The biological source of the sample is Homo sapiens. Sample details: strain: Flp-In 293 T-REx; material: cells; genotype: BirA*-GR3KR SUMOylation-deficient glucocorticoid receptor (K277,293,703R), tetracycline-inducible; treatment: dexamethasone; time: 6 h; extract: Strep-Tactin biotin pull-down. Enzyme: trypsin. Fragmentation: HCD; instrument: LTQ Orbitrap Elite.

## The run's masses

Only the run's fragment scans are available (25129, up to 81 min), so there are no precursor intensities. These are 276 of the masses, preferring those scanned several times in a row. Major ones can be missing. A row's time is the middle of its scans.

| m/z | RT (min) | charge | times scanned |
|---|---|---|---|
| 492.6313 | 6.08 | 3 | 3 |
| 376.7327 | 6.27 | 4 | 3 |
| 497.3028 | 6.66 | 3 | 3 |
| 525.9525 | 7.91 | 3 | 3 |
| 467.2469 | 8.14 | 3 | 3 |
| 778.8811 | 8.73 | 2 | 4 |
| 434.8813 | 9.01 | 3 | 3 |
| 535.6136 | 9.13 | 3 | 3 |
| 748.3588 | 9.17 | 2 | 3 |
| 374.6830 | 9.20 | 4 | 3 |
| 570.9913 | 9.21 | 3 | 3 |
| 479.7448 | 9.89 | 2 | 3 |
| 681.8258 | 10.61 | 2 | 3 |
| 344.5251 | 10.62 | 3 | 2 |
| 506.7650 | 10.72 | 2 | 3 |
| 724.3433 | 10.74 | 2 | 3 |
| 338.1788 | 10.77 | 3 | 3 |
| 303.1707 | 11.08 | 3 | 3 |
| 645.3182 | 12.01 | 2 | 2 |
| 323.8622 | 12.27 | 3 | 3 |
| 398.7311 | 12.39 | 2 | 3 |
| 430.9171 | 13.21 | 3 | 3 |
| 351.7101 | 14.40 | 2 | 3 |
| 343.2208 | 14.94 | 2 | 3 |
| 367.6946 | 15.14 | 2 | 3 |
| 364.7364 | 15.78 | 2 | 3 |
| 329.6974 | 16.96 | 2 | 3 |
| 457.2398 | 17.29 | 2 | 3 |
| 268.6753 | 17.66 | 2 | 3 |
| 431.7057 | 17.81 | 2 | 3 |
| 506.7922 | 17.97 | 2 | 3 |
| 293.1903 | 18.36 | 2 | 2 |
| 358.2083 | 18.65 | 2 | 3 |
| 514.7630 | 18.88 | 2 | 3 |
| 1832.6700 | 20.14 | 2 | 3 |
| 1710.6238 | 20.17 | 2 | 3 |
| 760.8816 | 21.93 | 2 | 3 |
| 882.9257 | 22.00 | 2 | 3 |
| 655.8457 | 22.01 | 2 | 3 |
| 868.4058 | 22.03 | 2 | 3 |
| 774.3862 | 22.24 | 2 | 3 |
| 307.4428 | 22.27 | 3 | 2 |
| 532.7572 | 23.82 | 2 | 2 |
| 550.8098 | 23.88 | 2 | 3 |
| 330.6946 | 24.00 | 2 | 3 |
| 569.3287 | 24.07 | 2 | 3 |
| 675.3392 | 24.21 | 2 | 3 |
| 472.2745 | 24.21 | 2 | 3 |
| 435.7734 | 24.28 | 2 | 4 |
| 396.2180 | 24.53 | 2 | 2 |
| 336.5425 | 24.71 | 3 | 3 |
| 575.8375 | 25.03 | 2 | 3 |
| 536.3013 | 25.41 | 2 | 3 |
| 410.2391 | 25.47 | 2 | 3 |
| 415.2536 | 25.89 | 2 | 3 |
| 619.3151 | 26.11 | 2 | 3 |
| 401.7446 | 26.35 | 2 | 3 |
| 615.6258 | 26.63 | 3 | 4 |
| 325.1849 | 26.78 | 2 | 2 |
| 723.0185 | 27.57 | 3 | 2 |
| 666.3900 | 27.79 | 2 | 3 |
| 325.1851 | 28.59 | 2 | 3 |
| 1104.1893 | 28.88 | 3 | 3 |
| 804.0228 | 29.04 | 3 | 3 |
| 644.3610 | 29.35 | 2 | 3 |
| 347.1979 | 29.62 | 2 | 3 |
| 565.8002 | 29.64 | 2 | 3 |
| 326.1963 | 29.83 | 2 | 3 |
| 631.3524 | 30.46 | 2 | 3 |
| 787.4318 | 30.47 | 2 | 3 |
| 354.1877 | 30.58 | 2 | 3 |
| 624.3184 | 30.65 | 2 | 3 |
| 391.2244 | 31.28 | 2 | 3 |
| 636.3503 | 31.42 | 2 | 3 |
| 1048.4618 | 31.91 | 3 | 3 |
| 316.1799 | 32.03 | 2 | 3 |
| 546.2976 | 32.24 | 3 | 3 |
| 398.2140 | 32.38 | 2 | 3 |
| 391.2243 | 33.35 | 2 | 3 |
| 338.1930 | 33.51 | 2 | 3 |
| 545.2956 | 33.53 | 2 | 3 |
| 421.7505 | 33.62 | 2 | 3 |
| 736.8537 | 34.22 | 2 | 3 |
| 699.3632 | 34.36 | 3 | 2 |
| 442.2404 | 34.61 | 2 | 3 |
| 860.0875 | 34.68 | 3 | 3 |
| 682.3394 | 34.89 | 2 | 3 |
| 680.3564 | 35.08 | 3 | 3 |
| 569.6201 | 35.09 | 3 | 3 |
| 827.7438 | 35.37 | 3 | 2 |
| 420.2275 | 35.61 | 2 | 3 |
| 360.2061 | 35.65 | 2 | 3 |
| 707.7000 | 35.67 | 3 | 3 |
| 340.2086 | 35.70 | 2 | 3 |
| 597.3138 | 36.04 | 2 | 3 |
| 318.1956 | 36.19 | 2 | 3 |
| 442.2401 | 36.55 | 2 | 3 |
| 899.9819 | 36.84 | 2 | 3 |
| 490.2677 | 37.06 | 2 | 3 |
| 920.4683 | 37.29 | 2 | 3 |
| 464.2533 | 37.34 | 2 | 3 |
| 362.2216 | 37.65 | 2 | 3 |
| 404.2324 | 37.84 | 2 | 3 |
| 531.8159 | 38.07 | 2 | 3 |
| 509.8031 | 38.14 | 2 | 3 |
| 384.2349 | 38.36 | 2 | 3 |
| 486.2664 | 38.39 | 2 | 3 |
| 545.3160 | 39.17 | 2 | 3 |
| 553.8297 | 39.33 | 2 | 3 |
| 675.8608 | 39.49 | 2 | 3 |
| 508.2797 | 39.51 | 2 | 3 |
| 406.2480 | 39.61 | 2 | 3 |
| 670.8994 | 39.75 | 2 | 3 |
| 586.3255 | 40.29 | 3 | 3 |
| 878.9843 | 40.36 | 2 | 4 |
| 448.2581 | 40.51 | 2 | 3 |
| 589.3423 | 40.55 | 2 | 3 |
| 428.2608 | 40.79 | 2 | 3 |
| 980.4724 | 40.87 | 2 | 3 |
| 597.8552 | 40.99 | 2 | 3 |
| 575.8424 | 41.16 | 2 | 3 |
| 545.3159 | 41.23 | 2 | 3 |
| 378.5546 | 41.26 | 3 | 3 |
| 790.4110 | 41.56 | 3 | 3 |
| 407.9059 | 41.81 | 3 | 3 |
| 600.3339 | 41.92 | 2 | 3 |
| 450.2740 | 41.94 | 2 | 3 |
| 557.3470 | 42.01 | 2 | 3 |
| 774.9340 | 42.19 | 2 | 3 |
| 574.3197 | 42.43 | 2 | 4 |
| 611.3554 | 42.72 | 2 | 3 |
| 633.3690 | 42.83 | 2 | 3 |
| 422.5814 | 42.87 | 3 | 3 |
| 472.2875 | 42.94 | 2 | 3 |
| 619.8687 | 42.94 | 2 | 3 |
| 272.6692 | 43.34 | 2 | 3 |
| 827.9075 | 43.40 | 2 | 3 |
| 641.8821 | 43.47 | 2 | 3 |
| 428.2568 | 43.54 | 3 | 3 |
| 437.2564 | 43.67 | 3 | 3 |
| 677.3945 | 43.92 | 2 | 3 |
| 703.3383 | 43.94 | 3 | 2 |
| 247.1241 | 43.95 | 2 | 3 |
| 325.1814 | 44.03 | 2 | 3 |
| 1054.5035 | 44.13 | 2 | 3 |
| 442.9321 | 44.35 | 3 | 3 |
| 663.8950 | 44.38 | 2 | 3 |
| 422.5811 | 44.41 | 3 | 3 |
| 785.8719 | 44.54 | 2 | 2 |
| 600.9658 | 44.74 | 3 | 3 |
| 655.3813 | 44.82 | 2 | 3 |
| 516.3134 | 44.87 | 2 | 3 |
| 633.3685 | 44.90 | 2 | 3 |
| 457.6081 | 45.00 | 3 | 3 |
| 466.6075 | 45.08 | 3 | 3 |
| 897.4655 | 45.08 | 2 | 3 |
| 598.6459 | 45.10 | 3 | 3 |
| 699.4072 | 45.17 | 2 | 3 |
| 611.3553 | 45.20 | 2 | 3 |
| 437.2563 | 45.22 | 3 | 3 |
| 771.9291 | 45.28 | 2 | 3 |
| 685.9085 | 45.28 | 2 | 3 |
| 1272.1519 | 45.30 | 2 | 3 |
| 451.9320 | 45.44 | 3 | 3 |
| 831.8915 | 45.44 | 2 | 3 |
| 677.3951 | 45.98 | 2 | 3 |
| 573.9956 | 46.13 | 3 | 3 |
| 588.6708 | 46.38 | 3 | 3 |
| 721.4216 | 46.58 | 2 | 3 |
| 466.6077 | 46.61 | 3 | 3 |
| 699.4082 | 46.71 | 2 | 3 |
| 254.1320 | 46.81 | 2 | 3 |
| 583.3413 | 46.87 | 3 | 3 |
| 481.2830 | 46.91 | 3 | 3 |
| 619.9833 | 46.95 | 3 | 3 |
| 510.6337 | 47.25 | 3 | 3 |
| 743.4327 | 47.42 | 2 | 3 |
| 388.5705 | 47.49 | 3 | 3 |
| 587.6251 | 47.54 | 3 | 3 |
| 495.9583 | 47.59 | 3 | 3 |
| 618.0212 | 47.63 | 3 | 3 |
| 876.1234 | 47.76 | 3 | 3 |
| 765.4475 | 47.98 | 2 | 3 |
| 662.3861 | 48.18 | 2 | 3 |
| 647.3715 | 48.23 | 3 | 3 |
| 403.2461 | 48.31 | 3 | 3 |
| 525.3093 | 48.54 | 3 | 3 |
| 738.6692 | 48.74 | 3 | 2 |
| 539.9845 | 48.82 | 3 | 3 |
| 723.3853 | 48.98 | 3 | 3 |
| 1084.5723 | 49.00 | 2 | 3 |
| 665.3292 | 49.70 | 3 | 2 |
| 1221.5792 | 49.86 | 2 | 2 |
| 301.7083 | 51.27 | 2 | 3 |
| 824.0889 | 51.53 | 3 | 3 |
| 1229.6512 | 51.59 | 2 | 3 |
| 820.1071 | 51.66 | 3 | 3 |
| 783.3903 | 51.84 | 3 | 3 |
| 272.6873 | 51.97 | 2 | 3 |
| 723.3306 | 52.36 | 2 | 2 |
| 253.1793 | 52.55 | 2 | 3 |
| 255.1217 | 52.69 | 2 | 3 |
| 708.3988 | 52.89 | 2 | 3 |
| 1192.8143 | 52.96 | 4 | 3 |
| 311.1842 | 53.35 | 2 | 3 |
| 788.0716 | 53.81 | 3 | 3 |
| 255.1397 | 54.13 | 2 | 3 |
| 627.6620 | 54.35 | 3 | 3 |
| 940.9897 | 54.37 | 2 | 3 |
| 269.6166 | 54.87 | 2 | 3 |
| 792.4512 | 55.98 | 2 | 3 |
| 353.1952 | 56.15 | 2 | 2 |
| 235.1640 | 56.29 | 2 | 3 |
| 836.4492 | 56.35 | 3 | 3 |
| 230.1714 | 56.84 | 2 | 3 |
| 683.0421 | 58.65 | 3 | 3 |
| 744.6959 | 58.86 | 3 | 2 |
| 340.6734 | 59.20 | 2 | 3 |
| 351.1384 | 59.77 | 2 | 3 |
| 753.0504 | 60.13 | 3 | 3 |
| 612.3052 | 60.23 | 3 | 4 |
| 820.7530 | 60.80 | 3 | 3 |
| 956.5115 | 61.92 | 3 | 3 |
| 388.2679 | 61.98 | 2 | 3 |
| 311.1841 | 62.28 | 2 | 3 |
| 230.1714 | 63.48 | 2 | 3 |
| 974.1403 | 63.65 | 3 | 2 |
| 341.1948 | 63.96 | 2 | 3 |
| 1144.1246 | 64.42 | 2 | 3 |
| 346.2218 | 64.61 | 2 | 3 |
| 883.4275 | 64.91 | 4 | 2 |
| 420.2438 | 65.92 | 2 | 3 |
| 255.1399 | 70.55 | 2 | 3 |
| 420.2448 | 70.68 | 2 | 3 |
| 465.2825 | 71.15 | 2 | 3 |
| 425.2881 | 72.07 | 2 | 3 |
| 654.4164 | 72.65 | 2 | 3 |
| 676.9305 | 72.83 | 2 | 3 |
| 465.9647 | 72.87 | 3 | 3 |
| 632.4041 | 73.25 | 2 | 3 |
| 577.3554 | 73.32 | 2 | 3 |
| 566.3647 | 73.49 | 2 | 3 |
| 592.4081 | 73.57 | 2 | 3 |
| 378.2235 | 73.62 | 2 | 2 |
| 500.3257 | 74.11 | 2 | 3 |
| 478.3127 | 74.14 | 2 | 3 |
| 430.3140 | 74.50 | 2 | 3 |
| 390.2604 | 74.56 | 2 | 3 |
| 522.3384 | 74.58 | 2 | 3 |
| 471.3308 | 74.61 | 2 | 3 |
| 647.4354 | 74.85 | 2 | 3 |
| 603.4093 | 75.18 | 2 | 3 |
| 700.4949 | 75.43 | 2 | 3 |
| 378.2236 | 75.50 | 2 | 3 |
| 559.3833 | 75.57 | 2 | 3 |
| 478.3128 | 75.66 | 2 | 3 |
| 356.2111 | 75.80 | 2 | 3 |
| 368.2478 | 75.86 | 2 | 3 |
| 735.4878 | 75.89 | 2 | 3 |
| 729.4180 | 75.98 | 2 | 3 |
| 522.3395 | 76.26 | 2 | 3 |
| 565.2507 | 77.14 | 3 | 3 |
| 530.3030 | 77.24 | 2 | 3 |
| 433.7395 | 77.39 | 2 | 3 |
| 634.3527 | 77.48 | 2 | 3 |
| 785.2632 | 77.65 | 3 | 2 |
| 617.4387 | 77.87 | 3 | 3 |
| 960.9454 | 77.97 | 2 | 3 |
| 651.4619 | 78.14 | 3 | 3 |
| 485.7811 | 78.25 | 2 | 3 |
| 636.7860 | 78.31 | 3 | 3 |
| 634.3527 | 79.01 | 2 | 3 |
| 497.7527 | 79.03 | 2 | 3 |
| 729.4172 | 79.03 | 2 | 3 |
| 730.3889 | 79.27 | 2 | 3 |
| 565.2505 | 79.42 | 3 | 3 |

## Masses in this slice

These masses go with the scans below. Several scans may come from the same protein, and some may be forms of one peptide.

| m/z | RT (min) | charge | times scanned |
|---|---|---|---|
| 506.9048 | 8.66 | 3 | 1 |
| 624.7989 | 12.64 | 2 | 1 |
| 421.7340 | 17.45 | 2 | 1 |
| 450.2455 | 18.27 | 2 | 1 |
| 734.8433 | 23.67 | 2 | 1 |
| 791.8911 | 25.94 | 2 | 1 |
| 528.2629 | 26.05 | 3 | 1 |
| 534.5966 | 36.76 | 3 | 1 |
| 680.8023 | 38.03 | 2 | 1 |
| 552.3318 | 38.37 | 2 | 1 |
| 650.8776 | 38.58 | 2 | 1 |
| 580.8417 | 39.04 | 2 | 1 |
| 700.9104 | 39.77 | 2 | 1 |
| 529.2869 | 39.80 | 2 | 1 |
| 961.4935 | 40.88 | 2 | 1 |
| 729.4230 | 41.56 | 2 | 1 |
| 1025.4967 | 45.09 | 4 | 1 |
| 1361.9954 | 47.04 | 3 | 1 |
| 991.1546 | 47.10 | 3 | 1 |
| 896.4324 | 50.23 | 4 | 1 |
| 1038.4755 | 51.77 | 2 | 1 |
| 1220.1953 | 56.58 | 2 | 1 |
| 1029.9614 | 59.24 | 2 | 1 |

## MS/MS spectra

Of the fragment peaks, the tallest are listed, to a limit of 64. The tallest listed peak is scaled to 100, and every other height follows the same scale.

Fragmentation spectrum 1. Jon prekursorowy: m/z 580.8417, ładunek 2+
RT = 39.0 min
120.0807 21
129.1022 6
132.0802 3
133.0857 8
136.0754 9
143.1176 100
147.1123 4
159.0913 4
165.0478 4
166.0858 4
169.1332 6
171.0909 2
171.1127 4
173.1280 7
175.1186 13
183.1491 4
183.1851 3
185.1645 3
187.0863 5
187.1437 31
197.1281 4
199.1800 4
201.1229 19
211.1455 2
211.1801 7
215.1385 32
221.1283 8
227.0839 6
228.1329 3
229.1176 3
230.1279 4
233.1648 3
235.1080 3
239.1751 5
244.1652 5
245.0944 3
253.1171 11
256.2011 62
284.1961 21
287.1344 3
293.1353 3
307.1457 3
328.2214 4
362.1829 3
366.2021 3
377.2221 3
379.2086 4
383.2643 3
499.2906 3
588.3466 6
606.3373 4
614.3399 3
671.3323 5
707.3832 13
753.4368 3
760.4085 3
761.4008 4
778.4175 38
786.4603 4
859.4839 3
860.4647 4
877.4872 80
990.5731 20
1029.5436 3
Explained peaks: y1 = 175.1186, y3 = 379.2086, y5 = 606.3373, y6 = 707.3832, y7 = 778.4175, y8 = 877.4872, y9 = 990.5731, b1 = 171.1127, b2 = 284.1961, b3 = 383.2643, y3-17 = 362.1829, y7-18 = 760.4085, y8-18 = 859.4839, y8-17 = 860.4647, a1 = 143.1176, a2 = 256.2011, int. NL = 228.1329, int. ATN = 287.1344, immonium F = 120.0807
Candidate sequences:
1. (+57.02)-ILVATNLFGR | 85%
2. none of these | 15%

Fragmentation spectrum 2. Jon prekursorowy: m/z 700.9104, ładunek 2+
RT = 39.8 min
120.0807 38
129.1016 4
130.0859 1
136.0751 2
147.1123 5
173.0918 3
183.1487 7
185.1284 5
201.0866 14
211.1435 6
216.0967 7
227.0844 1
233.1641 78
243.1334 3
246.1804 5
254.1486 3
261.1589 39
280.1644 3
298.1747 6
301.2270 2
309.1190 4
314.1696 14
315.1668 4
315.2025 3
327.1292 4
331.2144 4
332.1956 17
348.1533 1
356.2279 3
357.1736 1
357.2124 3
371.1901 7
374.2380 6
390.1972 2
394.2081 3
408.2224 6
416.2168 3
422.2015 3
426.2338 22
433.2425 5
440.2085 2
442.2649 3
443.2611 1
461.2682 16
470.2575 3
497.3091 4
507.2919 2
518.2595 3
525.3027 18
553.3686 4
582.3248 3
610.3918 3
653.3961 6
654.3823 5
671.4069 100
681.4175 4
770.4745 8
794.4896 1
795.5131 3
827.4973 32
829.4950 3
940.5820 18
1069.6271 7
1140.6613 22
Explained peaks: y1 = 147.1123, y2 = 246.1804, y3 = 374.2380, y4 = 461.2682, y6 = 671.4069, y7 = 770.4745, y8 = 827.4973, y9 = 940.5820, y10 = 1069.6271, y11 = 1140.6613, b2 = 261.1589, b3 = 332.1956, y1-18 = 129.1016, y1-17 = 130.0859, y3-18 = 356.2279, y3-17 = 357.2124, y4-18 = 443.2611, y6-18 = 653.3961, y6-17 = 654.3823, a2 = 233.1641, int. AE-28 = 173.0918, int. PL-28 = 183.1487, int. IA = 185.1284, int. AE = 201.0866, int. PL = 211.1435, int. SQ = 216.0967, int. EL = 243.1334, int. GVP = 254.1486, int. PLS-18 = 280.1644, int. PLS = 298.1747, int. IAE = 314.1696, int. SQV = 315.1668, int. AELG = 371.1901, int. PLSQ = 426.2338, int. PLSQV = 525.3027, immonium F = 120.0807
Candidate sequences:
1. FIAELGVPLSQVK | 99%

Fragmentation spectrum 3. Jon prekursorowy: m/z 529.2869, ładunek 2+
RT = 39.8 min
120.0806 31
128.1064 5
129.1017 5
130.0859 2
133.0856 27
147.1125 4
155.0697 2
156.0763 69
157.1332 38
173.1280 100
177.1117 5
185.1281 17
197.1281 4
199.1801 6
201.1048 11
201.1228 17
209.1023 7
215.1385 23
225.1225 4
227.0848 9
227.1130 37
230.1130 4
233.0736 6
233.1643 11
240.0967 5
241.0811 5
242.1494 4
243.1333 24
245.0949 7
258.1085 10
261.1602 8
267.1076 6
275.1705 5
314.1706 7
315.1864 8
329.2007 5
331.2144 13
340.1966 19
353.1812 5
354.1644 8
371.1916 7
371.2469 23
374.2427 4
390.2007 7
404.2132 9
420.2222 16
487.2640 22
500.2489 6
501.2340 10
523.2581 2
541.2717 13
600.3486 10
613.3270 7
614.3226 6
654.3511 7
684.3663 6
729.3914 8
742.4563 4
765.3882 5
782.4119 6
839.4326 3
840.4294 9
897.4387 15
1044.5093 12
Explained peaks: y1 = 156.0763, y2 = 227.1130, y3 = 340.1966, y4 = 487.2640, y5 = 600.3486, y6 = 729.3914, b2 = 201.1228, y2-18 = 209.1023, y7-18 = 839.4326, y7-17 = 840.4294, y7-18(2+) = 420.2222, a2 = 173.1280, int. LA-28 = 157.1332, int. LA = 185.1281, int. EL-28 = 215.1385, int. EL-18 = 225.1225, int. QE-28 = 230.1130, int. LF-28 = 233.1643, int. QE-18 = 240.0967, int. LQ = 242.1494, int. EL = 243.1333, int. QE = 258.1085, int. LF = 261.1602, int. LQE-18 = 353.1812, int. LQE = 371.1916, int. LFL = 374.2427, int. ELF = 390.2007, immonium F = 120.0806
Candidate sequences:
1. SLQELFLAH | 99%

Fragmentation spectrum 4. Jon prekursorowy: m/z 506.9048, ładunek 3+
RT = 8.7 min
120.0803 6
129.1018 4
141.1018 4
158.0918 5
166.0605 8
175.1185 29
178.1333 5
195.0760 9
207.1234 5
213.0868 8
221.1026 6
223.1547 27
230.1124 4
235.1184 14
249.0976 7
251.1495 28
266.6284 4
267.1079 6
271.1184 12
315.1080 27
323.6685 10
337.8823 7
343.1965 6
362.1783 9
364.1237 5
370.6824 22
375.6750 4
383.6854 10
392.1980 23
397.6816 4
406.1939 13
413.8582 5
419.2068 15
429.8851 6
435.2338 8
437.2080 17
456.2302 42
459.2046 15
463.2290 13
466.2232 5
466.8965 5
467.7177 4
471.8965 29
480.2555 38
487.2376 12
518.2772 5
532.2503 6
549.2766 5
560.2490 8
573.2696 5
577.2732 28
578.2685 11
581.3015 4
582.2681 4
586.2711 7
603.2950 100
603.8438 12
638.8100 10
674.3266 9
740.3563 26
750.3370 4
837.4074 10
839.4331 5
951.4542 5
Explained peaks: y1 = 175.1185, y4 = 456.2302, y5 = 603.2950, y6 = 740.3563, y6(2+) = 370.6824, y7 = 837.4074, y7(2+) = 419.2068, y8 = 951.4542, b3 = 437.2080, y1-17 = 158.0918, y5-17 = 586.2711, y8-17(2+) = 467.7177, immonium F = 120.0803
Candidate sequences:
1. (+57.02)-HLEMNPHFGSHR | 30%
2. HLE(+57.02)MNPHFGSHR | 25%
3. HLEM(+57.02)NPHFGSHR | 20%
4. none of these | 25%
Positional isomers that this scan does not fully resolve.

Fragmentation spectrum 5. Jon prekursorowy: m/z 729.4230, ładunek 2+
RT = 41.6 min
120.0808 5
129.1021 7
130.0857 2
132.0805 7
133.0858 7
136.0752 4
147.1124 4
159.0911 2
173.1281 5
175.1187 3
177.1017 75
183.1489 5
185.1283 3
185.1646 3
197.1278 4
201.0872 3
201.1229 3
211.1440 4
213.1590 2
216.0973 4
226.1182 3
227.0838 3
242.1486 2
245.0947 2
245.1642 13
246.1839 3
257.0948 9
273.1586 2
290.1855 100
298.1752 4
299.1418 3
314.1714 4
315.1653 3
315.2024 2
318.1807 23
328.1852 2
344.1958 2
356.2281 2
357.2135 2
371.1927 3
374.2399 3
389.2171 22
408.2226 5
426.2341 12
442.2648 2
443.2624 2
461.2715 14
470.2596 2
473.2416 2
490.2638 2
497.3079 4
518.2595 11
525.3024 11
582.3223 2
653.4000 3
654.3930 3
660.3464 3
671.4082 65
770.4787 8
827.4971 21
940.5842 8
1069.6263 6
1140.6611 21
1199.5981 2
Against scan 2, this peptide measures about 57.03 Da heavier. Shared peaks include that scan's y3, y4, y6, y7, y8, y9, y10 and y11. Moved by the same mass: that scan's b2 to 318.1807, b3 to 389.2171.
Explained peaks: y1 = 147.1124, y2 = 246.1839, y3 = 374.2399, y4 = 461.2715, y6 = 671.4082, y7 = 770.4787, y8 = 827.4971, y9 = 940.5842, y10 = 1069.6263, y11 = 1140.6611, b2 = 318.1807, b3 = 389.2171, b4 = 518.2595, y1-18 = 129.1021, y1-17 = 130.0857, y3-18 = 356.2281, y3-17 = 357.2135, y4-18 = 443.2624, y6-18 = 653.4000, a1 = 177.1017, a2 = 290.1855, a4 = 490.2638, int. LS-28 = 173.1281, int. PL-28 = 183.1489, int. IA = 185.1283, int. VP = 197.1278, int. AE = 201.0872, int. LS = 201.1229, int. PL = 211.1440, int. SQ = 216.0973, int. PLS = 298.1752, int. IAE = 314.1714, int. SQV = 315.1653, int. AELG = 371.1927, int. PLSQ = 426.2341, int. PLSQV = 525.3024, immonium F = 120.0808
Candidate sequences:
1. (+57.02)-FIAELGVPLSQVK | 75%
2. none of these | 25%

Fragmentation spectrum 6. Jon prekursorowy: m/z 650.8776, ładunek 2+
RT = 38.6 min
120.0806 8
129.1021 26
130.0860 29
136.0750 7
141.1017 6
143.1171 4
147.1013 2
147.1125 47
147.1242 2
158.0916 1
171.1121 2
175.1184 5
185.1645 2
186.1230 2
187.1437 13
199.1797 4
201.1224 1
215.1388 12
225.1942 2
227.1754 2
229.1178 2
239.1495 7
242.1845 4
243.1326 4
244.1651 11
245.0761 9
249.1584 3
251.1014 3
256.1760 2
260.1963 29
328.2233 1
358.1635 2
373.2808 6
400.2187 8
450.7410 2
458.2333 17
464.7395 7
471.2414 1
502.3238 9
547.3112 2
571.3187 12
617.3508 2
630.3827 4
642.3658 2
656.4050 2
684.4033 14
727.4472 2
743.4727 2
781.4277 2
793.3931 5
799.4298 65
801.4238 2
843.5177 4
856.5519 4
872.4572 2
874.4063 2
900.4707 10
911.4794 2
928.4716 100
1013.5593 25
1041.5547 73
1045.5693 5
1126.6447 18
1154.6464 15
Explained peaks: y1 = 147.1125, y2 = 260.1963, y3 = 373.2808, y4 = 502.3238, y5 = 617.3508, y7 = 843.5177, y9 = 1045.5693, b2 = 256.1760, b4 = 458.2333, b5 = 571.3187, b6 = 684.4033, b7 = 799.4298, b7(2+) = 400.2187, b8 = 928.4716, b8(2+) = 464.7395, b9 = 1041.5547, b10 = 1154.6464, y1-18 = 129.1021, y1-17 = 130.0860, y2-18 = 242.1845, b2-17 = 239.1495, a6 = 656.4050, a8 = 900.4707, a9 = 1013.5593, a10 = 1126.6447, p-17(2+) = 642.3658, int. LL-28 = 199.1797, int. DL-28 = 201.1224, int. EL-28 = 215.1388, int. LL = 227.1754, int. DL = 229.1178, int. EL = 243.1326, int. DE = 245.0761, int. LLDE = 471.2414
Candidate sequences:
1. VRSDLLDELIK | 99%

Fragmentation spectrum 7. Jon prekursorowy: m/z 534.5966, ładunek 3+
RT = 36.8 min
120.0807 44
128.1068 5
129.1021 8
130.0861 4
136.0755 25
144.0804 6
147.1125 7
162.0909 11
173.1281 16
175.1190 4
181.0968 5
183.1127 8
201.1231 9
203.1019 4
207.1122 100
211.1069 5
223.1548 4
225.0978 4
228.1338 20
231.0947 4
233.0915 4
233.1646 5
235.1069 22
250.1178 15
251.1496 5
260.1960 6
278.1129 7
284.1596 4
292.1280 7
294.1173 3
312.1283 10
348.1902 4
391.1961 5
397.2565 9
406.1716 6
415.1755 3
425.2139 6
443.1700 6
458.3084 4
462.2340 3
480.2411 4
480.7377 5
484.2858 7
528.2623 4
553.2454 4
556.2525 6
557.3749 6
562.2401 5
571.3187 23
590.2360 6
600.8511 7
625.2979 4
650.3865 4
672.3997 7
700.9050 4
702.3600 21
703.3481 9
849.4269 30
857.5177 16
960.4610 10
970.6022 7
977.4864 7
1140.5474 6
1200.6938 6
Explained peaks: y1 = 147.1125, y2 = 260.1960, y3 = 397.2565, y4 = 484.2858, y5 = 571.3187, y6 = 702.3600, y7 = 849.4269, y7(2+) = 425.2139, y8 = 977.4864, y9 = 1140.5474, b2 = 235.1069, b3 = 348.1902, b4 = 462.2340, b5 = 625.2979, y1-18 = 129.1021, y1-17 = 130.0861, y8-17 = 960.4610, y8-18(2+) = 480.2411, y8-17(2+) = 480.7377, a2 = 207.1122, int. HI-28 = 223.1548, int. SH = 225.0978, int. IN = 228.1338, int. NY-28 = 250.1178, int. HI = 251.1496, int. NY = 278.1129, int. YQ = 292.1280, int. SSH-18 = 294.1173, int. SSH = 312.1283, int. INY = 391.1961, int. NYQ = 406.1716, int. MSSH = 443.1700, immonium F = 120.0807, immonium Y = 136.0755
Candidate sequences:
1. SFINYQFMSSHIK | 99%

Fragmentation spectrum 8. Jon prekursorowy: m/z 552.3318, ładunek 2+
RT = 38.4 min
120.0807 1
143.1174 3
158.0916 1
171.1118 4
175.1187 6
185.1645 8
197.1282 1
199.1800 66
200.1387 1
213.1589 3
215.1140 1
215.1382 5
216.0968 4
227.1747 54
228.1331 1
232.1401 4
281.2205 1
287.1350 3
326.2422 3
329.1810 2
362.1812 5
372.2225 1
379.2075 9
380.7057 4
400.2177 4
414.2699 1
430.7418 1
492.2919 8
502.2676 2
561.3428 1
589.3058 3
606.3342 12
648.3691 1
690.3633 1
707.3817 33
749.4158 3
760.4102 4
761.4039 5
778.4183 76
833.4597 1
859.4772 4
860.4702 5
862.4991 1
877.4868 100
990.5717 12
Relative to scan 1, this peptide measures about 57.02 Da lighter. The peaks in common include that scan's y1, y3, y5, y6, y7, y8 and y9. Shifted by that mass: scan 1's b2 to 227.1747, b3 to 326.2422.
Explained peaks: y1 = 175.1187, y2 = 232.1401, y3 = 379.2075, y4 = 492.2919, y5 = 606.3342, y6 = 707.3817, y7 = 778.4183, y8 = 877.4868, y9 = 990.5717, b2 = 227.1747, b3 = 326.2422, y1-17 = 158.0916, y2-17 = 215.1140, y3-17 = 362.1812, y5-17 = 589.3058, y7-18 = 760.4102, y7-18(2+) = 380.7057, y8-18 = 859.4772, a2 = 199.1800, int. VA-28 = 143.1174, int. VA = 171.1118, int. LV-28 = 185.1645, int. NL-28 = 200.1387, int. LV = 213.1589, int. TN = 216.0968, int. NL = 228.1331, int. ATN = 287.1350, int. TNL = 329.1810, int. ATNL = 400.2177, immonium F = 120.0807
Candidate sequences:
1. ILVATNLFGR | 99%

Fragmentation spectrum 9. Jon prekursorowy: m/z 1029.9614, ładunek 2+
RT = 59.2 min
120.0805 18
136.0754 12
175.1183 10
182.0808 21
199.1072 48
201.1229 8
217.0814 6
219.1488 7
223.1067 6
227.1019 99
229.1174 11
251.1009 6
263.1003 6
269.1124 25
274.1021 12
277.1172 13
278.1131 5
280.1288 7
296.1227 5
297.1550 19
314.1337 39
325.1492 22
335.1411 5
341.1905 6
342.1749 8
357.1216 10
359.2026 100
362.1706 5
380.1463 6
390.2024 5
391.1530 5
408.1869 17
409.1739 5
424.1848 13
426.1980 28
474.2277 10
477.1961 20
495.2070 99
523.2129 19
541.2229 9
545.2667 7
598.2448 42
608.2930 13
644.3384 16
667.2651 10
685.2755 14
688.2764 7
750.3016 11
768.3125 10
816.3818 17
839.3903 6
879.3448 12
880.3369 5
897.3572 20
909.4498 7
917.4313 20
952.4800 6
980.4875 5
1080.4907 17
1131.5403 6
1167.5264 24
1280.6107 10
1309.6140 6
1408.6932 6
Explained peaks: y1 = 182.0808, y2 = 269.1124, y4 = 495.2070, y5 = 608.2930, b3 = 325.1492, b4 = 426.1980, b5 = 541.2229, b6 = 598.2448, b7 = 685.2755, y2-18 = 251.1009, y3-18 = 380.1463, y4-18 = 477.1961, b4-18 = 408.1869, b4-17 = 409.1739, b5-18 = 523.2129, b7-18 = 667.2651, b8-18 = 768.3125, b9-18 = 897.3572, a3 = 297.1550, int. PE-28 = 199.1072, int. VT = 201.1229, int. TD = 217.0814, int. PE = 227.1019, int. TDG = 274.1021, int. EF = 277.1172, int. PES-18 = 296.1227, int. PES = 314.1337, int. EFI = 390.2024, int. FEF = 424.1848, immonium F = 120.0805, immonium Y = 136.0754
Candidate sequences:
1. (-17.03)-QNVTDGSTEFEFIIPESY | 99%

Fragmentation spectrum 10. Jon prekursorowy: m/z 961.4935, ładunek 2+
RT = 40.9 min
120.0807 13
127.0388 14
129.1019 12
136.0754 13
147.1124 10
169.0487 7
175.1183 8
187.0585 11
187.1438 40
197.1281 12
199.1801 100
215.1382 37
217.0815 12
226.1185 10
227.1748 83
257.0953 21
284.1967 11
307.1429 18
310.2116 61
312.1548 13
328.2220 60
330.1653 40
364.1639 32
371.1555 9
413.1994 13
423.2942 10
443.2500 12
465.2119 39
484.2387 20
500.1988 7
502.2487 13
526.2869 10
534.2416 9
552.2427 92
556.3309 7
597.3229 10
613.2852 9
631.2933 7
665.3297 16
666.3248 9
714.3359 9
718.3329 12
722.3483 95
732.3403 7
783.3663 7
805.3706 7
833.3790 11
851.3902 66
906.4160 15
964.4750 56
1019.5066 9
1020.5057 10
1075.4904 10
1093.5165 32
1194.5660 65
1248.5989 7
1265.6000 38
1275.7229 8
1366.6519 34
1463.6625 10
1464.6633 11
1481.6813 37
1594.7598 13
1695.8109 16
Explained peaks: y1 = 147.1124, y2 = 307.1429, y3 = 364.1639, y4 = 465.2119, y5 = 552.2427, y6 = 665.3297, y7 = 722.3483, y8 = 851.3902, y9 = 964.4750, y10 = 1093.5165, y11 = 1194.5660, y12 = 1265.6000, y13 = 1366.6519, y14 = 1481.6813, y15 = 1594.7598, y16 = 1695.8109, b2 = 227.1748, b3 = 328.2220, b5 = 556.3309, y1-18 = 129.1019, y8-18 = 833.3790, y14-18 = 1463.6625, y14-18(2+) = 732.3403, b3-18 = 310.2116, b4-18 = 423.2942, a2 = 199.1801, int. IT-28 = 187.1438, int. IT-18 = 197.1281, int. IT = 215.1382, int. DT = 217.0815, int. TLD-18 = 312.1548, int. TLD = 330.1653, int. ITLD = 443.2500, y14-18 iso1 = 1464.6633
Candidate sequences:
1. IITLDTATEIEGLSTGC(+57.02)K | 99%

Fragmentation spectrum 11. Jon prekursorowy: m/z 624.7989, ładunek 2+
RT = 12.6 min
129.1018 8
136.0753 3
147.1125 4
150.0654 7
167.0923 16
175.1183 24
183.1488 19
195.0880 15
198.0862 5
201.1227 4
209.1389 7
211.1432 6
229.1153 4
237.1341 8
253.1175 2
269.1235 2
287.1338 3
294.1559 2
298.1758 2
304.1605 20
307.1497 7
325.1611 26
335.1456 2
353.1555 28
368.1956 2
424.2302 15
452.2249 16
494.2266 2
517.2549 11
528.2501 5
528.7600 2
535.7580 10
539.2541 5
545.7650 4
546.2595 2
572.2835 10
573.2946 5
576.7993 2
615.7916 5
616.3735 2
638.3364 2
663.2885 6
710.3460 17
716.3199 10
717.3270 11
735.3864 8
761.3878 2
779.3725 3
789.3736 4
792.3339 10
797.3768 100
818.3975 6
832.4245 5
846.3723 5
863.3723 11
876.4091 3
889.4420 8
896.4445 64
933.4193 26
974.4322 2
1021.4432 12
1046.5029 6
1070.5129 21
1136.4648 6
Explained peaks: y1 = 175.1183, y2 = 304.1605, y6 = 710.3460, y7 = 797.3768, y8 = 896.4445, y9(2+) = 517.2549, y10(2+) = 545.7650, b4 = 353.1555, b5 = 452.2249, b6 = 539.2541, b9 = 846.3723, y2-17 = 287.1338, y7-18 = 779.3725, b3-18 = 198.0862, b4-18 = 335.1456, a4 = 325.1611, a5 = 424.2302, p-18(2+) = 615.7916, int. GH-28 = 167.0923, int. GH = 195.0880, int. VE-28 = 201.1227, int. HV-28 = 209.1389, int. VE = 229.1153, int. HV = 237.1341, int. GHV = 294.1559, immonium Y = 136.0753
Candidate sequences:
1. GTGHVSSGYVER | 99%

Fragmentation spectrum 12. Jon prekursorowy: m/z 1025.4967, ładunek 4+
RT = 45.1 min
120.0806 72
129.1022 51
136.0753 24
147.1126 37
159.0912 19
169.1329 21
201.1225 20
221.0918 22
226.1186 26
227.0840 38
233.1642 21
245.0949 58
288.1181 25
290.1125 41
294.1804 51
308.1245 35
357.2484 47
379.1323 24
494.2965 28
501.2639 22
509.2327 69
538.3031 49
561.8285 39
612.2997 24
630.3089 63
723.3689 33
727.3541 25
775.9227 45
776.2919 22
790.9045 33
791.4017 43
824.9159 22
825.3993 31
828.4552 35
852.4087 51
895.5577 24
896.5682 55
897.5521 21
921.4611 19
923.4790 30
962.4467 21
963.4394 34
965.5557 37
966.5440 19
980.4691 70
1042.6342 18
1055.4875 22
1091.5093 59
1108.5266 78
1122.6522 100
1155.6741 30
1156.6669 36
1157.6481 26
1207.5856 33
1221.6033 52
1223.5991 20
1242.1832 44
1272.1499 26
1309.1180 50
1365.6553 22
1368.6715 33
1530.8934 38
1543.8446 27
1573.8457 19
Explained peaks: y1 = 147.1126, y2 = 294.1804, y4 = 494.2965, y6 = 723.3689, y7 = 852.4087, y8 = 980.4691, y9 = 1108.5266, y10 = 1221.6033, y11 = 1368.6715, b5 = 501.2639, b6 = 630.3089, b7 = 727.3541, b9 = 923.4790, b18(2+) = 921.4611, b24(2+) = 1309.1180, b25(2+) = 1365.6553, y1-18 = 129.1022, y8-18 = 962.4467, y8-17 = 963.4394, y9-17 = 1091.5093, b6-18 = 612.2997, b16-18(2+) = 791.4017, int. SI = 201.1225, int. PM(+15.99) = 245.0949, int. PM(+15.99)TWED = 776.2919, immonium F = 120.0806, immonium W = 159.0912
Candidate sequences:
1. VDTGKEPPVGTTTSTQNKPM(+15.99)TWEDIFIQQENDSIFK at M+1 | 70%
2. VDTGKEPPVGTTTSTQNKPMTW(+15.99)EDIFIQQENDSIFK at M+1 | 20%
Positional isomers that this scan does not fully resolve.

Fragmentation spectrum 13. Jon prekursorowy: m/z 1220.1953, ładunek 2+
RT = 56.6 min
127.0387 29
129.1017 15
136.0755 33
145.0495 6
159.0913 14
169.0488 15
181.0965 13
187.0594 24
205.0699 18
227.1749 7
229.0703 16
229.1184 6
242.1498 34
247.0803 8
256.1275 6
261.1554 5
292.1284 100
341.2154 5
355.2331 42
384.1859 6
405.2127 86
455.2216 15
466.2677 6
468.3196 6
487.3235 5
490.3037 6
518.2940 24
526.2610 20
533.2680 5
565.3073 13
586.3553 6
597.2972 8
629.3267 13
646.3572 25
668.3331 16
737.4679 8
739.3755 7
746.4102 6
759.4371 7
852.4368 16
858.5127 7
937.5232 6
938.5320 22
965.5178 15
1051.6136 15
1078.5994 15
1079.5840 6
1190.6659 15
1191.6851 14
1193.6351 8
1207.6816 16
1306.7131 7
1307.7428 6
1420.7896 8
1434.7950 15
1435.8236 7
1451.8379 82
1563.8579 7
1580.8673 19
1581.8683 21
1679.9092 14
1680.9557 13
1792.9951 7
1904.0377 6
Explained peaks: no assignments
Candidate sequences: no peptide assigned

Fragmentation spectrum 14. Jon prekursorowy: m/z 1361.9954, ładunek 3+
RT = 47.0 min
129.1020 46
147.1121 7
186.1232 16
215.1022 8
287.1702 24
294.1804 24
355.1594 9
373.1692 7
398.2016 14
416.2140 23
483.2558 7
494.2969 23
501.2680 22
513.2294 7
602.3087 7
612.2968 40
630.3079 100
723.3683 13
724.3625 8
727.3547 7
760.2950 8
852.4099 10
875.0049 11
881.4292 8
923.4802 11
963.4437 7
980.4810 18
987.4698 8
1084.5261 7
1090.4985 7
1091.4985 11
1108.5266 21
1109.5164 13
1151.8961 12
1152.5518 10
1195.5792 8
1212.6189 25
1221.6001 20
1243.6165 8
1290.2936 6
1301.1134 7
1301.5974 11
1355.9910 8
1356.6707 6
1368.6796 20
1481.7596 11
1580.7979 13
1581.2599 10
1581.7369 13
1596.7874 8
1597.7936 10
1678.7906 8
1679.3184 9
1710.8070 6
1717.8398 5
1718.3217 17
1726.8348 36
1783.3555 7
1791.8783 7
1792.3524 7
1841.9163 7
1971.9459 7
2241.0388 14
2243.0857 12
Explained peaks: y1 = 147.1121, y2 = 294.1804, y4 = 494.2969, y6 = 723.3683, y7 = 852.4099, y8 = 980.4810, y9 = 1108.5266, y10 = 1221.6001, y11 = 1368.6796, y12 = 1481.7596, y13 = 1596.7874, y18 = 2241.0388, y30(2+) = 1726.8348, b2 = 215.1022, b4 = 373.1692, b5 = 501.2680, b6 = 630.3079, b7 = 727.3547, b9 = 923.4802, b18 = 1841.9163, b24(2+) = 1301.1134, y1-18 = 129.1020, y8-17 = 963.4437, y9-18 = 1090.4985, y9-17 = 1091.4985, y10-18(2+) = 602.3087, y30-18(2+) = 1717.8398, y30-17(2+) = 1718.3217, b4-18 = 355.1594, b5-18 = 483.2558, b6-18 = 612.2968, int. GK = 186.1232, int. TGK = 287.1702, int. TGKE = 416.2140, int. PMTWED = 760.2950, y13 iso1 = 1597.7936
Candidate sequences:
1. VDTGKEPPVGTTTSTQNKPMTWEDIFIQQENDSIFK at M+2 | 99%

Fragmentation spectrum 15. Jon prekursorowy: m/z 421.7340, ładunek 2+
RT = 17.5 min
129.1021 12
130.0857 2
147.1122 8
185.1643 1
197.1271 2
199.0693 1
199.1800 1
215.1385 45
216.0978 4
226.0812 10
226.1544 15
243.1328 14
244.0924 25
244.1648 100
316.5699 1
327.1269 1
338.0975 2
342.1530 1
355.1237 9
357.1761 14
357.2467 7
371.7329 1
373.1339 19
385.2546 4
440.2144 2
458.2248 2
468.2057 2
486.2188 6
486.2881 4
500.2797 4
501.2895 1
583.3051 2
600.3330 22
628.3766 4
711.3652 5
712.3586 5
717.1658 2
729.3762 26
Explained peaks: y1 = 147.1122, y2 = 244.1648, y3 = 357.2467, y4 = 486.2881, y5 = 600.3330, y6 = 729.3762, b2 = 243.1328, b3 = 357.1761, b4 = 486.2188, y1-18 = 129.1021, y1-17 = 130.0857, y2-18 = 226.1544, y5-17 = 583.3051, y6-18 = 711.3652, b4-18 = 468.2057, a2 = 215.1385, a4 = 458.2248, int. EN-28 = 216.0978, int. EN-18 = 226.0812, int. EN = 244.0924, int. ENE-18 = 355.1237, int. ENE = 373.1339
Candidate sequences:
1. LENEIPK | 99%

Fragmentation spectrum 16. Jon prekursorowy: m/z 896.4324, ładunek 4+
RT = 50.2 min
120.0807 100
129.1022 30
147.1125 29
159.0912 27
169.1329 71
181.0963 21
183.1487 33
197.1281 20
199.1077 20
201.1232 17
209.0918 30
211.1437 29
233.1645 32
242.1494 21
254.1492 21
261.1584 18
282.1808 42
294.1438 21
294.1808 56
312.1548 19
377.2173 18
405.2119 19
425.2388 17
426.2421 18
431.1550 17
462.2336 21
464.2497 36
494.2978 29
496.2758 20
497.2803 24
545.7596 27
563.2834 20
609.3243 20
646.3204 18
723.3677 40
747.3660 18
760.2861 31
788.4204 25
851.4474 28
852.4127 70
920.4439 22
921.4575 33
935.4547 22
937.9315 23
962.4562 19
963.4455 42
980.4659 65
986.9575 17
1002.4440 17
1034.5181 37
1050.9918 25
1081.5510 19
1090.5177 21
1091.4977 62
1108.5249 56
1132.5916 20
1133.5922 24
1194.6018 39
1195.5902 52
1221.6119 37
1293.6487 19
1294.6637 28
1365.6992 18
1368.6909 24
Explained peaks: y1 = 147.1125, y2 = 294.1808, y4 = 494.2978, y5 = 609.3243, y6 = 723.3677, y7 = 852.4127, y8 = 980.4659, y9 = 1108.5249, y10 = 1221.6119, y11 = 1368.6909, b19(2+) = 1050.9918, y1-18 = 129.1022, y8-18 = 962.4562, y8-17 = 963.4455, y9-18 = 1090.5177, y9-17 = 1091.4977, y9-18(2+) = 545.7596, b2-18 = 209.0918, b4-18 = 405.2119, b5-18 = 462.2336, b6-18 = 563.2834, b17-17(2+) = 920.4439, a2 = 199.1077, int. PV-28 = 169.1329, int. PV = 197.1281, int. SI = 201.1232, int. IF-28 = 233.1645, int. IQ = 242.1494, int. PVG = 254.1492, int. IF = 261.1584, int. WED = 431.1550, immonium F = 120.0807, immonium W = 159.0912
Candidate sequences:
1. EPPVGTTTSTQNKPMTWEDIFIQQENDSIFK at M+1 | 85%
2. none of these | 15%

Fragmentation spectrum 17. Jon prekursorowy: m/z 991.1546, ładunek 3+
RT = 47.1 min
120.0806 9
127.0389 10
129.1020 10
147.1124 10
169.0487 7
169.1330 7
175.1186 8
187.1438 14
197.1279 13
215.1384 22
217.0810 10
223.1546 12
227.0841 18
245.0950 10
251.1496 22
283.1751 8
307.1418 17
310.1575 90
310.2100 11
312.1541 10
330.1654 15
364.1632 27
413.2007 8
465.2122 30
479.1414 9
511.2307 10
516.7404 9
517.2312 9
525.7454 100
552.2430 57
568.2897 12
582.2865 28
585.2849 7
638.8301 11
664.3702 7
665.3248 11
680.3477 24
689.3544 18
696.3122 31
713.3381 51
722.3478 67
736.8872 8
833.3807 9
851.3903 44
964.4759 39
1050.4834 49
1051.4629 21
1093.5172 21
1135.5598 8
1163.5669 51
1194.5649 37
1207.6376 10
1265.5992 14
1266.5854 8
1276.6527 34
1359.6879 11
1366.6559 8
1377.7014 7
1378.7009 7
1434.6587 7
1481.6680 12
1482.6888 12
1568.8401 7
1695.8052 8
Against scan 10, the neutral mass is about 1049.47 Da heavier. Shared peaks include that scan's y8, y9, y10, y11, y12, y13, y14 and y16. Moved by the same mass: that scan's b2 to 1276.6527 (b9 here), b3 to 1377.7014 (b10 here).
Explained peaks: y1 = 147.1124, y2 = 307.1418, y3 = 364.1632, y4 = 465.2122, y5 = 552.2430, y6 = 665.3248, y7 = 722.3478, y8 = 851.3903, y9 = 964.4759, y10 = 1093.5172, y11 = 1194.5649, y12 = 1265.5992, y13 = 1366.6559, y14 = 1481.6680, y16 = 1695.8052, b2 = 251.1496, b4 = 511.2307, b6 = 696.3122, b7 = 1050.4834, b7(2+) = 525.7454, b8 = 1163.5669, b8(2+) = 582.2865, b9 = 1276.6527, b9(2+) = 638.8301, b10 = 1377.7014, b10(2+) = 689.3544, y1-18 = 129.1020, y8-18 = 833.3807, b7-18(2+) = 516.7404, b7-17(2+) = 517.2312, b10-18 = 1359.6879, b10-18(2+) = 680.3477, b11-18(2+) = 736.8872, a2 = 223.1546, int. IT-28 = 187.1438, int. IT-18 = 197.1279, int. IT = 215.1384, int. DT = 217.0810, int. TLD-18 = 312.1541, int. TLD = 330.1654, b10 iso1 = 1378.7009
Candidate sequences:
1. HLMEGQK(+226.08)IITLDTATEIEGLSTGC(+57.02)K | 90%

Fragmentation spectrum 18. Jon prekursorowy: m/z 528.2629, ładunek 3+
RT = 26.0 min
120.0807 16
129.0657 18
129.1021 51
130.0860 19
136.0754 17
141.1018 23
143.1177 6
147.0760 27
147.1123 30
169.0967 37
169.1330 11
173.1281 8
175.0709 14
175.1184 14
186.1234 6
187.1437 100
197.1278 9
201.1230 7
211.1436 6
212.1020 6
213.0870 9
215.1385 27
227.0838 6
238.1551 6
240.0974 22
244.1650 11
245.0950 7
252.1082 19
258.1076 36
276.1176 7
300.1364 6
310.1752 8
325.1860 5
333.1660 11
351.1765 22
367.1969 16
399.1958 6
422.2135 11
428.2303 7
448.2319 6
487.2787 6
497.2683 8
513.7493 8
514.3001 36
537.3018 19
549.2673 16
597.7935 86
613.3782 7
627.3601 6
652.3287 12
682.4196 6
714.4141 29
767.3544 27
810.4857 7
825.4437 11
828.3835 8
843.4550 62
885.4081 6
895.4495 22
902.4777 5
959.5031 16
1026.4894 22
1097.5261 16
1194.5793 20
Explained peaks: y1 = 147.1123, y2 = 310.1752, y3 = 367.1969, y5 = 537.3018, y6 = 652.3287, y7 = 767.3544, y8 = 895.4495, y8(2+) = 448.2319, y9 = 1026.4894, y9(2+) = 513.7493, y10 = 1097.5261, y10(2+) = 549.2673, y11 = 1194.5793, y11(2+) = 597.7935, b2 = 175.0709, b3 = 276.1176, y1-18 = 129.1021, y1-17 = 130.0860, b3-18 = 258.1076, a2 = 147.0760, int. PAM = 300.1364, int. PAMK = 428.2303, immonium Y = 136.0754
Candidate sequences:
1. SSTIPAMKDDGIGYK | 99%

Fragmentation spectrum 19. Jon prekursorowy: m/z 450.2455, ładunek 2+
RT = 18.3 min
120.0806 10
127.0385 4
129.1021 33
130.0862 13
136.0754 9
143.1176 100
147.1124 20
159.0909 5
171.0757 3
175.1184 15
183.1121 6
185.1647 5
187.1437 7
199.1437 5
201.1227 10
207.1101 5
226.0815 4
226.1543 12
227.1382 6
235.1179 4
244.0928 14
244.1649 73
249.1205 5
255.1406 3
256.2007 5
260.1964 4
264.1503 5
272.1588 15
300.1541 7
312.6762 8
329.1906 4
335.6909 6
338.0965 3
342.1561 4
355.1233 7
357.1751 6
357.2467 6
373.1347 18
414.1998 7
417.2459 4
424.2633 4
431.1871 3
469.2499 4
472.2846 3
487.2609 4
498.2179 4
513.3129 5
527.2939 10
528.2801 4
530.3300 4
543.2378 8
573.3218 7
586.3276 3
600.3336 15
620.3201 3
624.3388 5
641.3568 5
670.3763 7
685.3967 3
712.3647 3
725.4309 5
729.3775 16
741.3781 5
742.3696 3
Compared with scan 15, the neutral mass is about 57.02 Da heavier. Recurring here: scan 15's y1, y2, y3, y5 and y6. Moved by the same mass: scan 15's b2 to 300.1541, b3 to 414.1998, b4 to 543.2378.
Explained peaks: y1 = 147.1124, y2 = 244.1649, y3 = 357.2467, y5 = 600.3336, y6 = 729.3775, b2 = 300.1541, b3 = 414.1998, b4 = 543.2378, y1-18 = 129.1021, y1-17 = 130.0862, y2-18 = 226.1543, y2-17 = 227.1382, a1 = 143.1176, a2 = 272.1588, int. EN-18 = 226.0815, int. EN = 244.0928, int. ENE-18 = 355.1233, int. NEI = 357.1751, int. ENE = 373.1347
Candidate sequences:
1. (+57.02)-LENEIPK | 90%

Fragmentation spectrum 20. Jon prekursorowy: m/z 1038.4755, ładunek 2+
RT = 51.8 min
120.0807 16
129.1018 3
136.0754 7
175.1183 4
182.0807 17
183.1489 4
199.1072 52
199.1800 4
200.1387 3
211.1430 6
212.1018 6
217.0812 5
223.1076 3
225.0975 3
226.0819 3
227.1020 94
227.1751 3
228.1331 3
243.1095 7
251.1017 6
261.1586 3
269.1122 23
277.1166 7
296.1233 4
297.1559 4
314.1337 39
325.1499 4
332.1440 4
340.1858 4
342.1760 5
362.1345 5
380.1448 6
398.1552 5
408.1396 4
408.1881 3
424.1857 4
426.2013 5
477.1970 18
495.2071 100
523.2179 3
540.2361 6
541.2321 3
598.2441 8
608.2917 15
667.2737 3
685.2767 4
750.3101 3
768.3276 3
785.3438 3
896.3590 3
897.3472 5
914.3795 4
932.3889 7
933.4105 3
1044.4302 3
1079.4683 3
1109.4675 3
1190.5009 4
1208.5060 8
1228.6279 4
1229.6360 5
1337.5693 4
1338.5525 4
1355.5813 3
Compared with scan 9, the neutral mass is about 17.03 Da heavier. The peaks in common include that scan's y1, y2, y4 and y5. Moved by the same mass: scan 9's b3 to 342.1760.
Explained peaks: y1 = 182.0807, y2 = 269.1122, y3 = 398.1552, y4 = 495.2071, y5 = 608.2917, b2 = 243.1095, b3 = 342.1760, b9 = 932.3889, b10 = 1079.4683, b11 = 1208.5060, b12 = 1355.5813, y2-18 = 251.1017, y3-18 = 380.1448, y4-18 = 477.1970, b2-18 = 225.0975, b2-17 = 226.0819, b3-17 = 325.1499, b4-17 = 426.2013, b5-18 = 540.2361, b6-17 = 598.2441, b7-17 = 685.2767, b8-18 = 785.3438, b9-18 = 914.3795, b11-18 = 1190.5009, b12-18 = 1337.5693, b12-17 = 1338.5525, int. IP-28 = 183.1489, int. PE-28 = 199.1072, int. II-28 = 199.1800, int. IP = 211.1430, int. TD = 217.0812, int. PE = 227.1020, int. II = 227.1751, int. FI = 261.1586, int. EF = 277.1166, int. PES-18 = 296.1233, int. PES = 314.1337, int. IPE = 340.1858, int. FEF = 424.1857, immonium F = 120.0807, immonium Y = 136.0754
Candidate sequences:
1. QNVTDGSTEFEFIIPESY | 99%

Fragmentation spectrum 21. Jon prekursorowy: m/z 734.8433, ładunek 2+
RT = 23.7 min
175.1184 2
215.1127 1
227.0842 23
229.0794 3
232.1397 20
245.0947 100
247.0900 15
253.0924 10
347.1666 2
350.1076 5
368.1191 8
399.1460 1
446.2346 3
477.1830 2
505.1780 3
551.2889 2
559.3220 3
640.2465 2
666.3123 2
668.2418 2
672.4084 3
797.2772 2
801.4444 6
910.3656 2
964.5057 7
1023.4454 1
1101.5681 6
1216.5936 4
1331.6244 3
Explained peaks: y1 = 175.1184, y2 = 232.1397, y3 = 347.1666, y4 = 446.2346, y5 = 559.3220, y6 = 672.4084, y7 = 801.4444, y8 = 964.5057, y9 = 1101.5681, y9(2+) = 551.2889, y10 = 1216.5936, y11 = 1331.6244, y11(2+) = 666.3123, b2 = 253.0924, b3 = 368.1191, b4 = 505.1780, b5 = 668.2418, b6 = 797.2772, b6(2+) = 399.1460, b7 = 910.3656, b8 = 1023.4454, y2-17 = 215.1127, b3-18 = 350.1076, a4 = 477.1830, a5 = 640.2465
Candidate sequences:
1. HDDHYELIVDGR | 99%

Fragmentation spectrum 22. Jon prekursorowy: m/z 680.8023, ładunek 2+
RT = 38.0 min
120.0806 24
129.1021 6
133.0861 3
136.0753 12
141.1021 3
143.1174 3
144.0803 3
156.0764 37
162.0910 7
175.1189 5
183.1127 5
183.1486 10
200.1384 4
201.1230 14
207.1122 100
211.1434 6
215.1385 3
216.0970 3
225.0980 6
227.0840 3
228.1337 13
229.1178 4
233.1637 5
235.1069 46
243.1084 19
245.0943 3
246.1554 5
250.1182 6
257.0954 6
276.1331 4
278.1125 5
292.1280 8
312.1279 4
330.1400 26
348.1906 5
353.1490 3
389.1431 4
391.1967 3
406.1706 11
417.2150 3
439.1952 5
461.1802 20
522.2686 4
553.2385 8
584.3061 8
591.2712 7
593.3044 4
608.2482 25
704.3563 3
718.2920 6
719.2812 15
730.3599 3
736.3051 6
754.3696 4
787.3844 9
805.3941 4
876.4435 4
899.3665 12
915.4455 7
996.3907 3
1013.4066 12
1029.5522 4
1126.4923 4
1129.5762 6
Relative to scan 7, the neutral mass is about 241.18 Da lighter. Recurring here: that scan's b2 and b3. Moved by the same mass: that scan's y3 to 156.0764 (y1 here), y4 to 243.1084 (y2 here), y5 to 330.1400 (y3 here), y6 to 461.1802 (y4 here), y7 to 608.2482 (y5 here).
Explained peaks: y1 = 156.0764, y2 = 243.1084, y3 = 330.1400, y4 = 461.1802, y5 = 608.2482, y6 = 736.3051, y7 = 899.3665, y8 = 1013.4066, y9 = 1126.4923, b2 = 235.1069, b3 = 348.1906, y2-18 = 225.0980, y3-18 = 312.1279, y6-18 = 718.2920, y6-17 = 719.2812, y8-17 = 996.3907, a2 = 207.1122, int. IN-28 = 200.1384, int. IN = 228.1337, int. NY-28 = 250.1182, int. QF = 276.1331, int. NY = 278.1125, int. YQ = 292.1280, int. INY = 391.1967, int. NYQ = 406.1706, int. YQF = 439.1952, int. NYQF = 553.2385, immonium F = 120.0806, immonium Y = 136.0753
Candidate sequences:
1. SFINYQFMSSH | 99%

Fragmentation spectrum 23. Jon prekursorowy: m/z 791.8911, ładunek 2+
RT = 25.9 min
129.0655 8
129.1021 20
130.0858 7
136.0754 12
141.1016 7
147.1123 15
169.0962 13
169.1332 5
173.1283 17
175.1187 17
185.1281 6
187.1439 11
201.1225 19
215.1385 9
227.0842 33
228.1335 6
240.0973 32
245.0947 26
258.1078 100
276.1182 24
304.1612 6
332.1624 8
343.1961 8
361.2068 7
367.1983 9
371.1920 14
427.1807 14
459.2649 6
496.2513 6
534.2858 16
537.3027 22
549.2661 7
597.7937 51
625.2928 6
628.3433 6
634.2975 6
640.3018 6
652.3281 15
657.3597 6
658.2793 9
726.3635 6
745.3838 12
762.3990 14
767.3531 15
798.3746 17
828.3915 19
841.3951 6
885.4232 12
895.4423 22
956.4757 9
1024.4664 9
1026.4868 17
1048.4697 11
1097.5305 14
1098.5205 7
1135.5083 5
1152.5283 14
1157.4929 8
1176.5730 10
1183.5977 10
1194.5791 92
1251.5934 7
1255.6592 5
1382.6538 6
The same neutral mass as scan 18, at another charge and at about the same time. Shared peaks include scan 18's y6, y7, y8, y9, y10, y10(2+), y11 and y11(2+).
Explained peaks: y1 = 147.1123, y3 = 367.1983, y5 = 537.3027, y6 = 652.3281, y7 = 767.3531, y8 = 895.4423, y9 = 1026.4868, y10 = 1097.5305, y10(2+) = 549.2661, y11 = 1194.5791, y11(2+) = 597.7937, b3 = 276.1182, y1-18 = 129.1021, y1-17 = 130.0858, y11-18 = 1176.5730, b3-18 = 258.1078, b4-18 = 371.1920, int. PA-28 = 141.1016, int. PA = 169.0962, int. TI-28 = 187.1439, int. TI = 215.1385, int. GIG = 228.1335, immonium Y = 136.0754
Candidate sequences:
1. SSTIPAMKDDGIGYK | 99%

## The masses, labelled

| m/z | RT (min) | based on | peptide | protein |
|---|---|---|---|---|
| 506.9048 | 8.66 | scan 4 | (+57.02)-HLEMNPHFGSHR (only a guess) | DHX9, if the peptide is right |
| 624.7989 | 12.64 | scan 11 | GTGHVSSGYVER | PPP4R3A |
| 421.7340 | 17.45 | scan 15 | LENEIPK | ZBTB33 |
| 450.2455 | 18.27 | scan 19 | (+57.02)-LENEIPK | ZBTB33 |
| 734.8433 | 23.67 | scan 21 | HDDHYELIVDGR | ZBTB33 |
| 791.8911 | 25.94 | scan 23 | SSTIPAMKDDGIGYK | ZBTB33 |
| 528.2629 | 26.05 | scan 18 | SSTIPAMKDDGIGYK | ZBTB33 |
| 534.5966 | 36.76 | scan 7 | SFINYQFMSSHIK | ZBTB33 |
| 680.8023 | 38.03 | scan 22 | SFINYQFMSSH | ZBTB33 |
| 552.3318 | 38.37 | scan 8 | ILVATNLFGR | DDX39A (or a close relative) |
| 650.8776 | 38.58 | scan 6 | VRSDLLDELIK | ZBTB33 |
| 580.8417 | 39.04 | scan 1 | (+57.02)-ILVATNLFGR | DDX39A (or a close relative) |
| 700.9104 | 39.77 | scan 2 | FIAELGVPLSQVK | ZBTB33 |
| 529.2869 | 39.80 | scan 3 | SLQELFLAH | PARP1 |
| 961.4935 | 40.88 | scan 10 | IITLDTATEIEGLSTGC(+57.02)K | ZBTB33 |
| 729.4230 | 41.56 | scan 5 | (+57.02)-FIAELGVPLSQVK (uncertain) | ZBTB33, if the peptide is right |
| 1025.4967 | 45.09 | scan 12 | VDTGKEPPVGTTTSTQNKPM(+15.99)TWEDIFIQQENDSIFK at M+1 (site uncertain) | ZBTB33 |
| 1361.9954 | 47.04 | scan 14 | VDTGKEPPVGTTTSTQNKPMTWEDIFIQQENDSIFK at M+2 | ZBTB33 |
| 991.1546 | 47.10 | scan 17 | HLMEGQK(+226.08)IITLDTATEIEGLSTGC(+57.02)K | ZBTB33 |
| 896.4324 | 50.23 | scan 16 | EPPVGTTTSTQNKPMTWEDIFIQQENDSIFK at M+1 | ZBTB33 |
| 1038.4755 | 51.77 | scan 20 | QNVTDGSTEFEFIIPESY | ZBTB33 |
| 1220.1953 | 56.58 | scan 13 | no label | - |
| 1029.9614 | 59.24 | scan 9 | (-17.03)-QNVTDGSTEFEFIIPESY | ZBTB33 |

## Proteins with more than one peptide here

- Scans 2, 6, 7, 9, 10, 12, 14, 15, 16, 17, 18, 19, 20, 21, 22 and 23: 12 peptides of Transcriptional regulator Kaiso (ZBTB33, Q86T24). These scans cover residues 93-103, 112-124, 408-432, 459-465, 480-491, 558-570 and 604-672 of its 672 residues. Scan 5 may belong here too.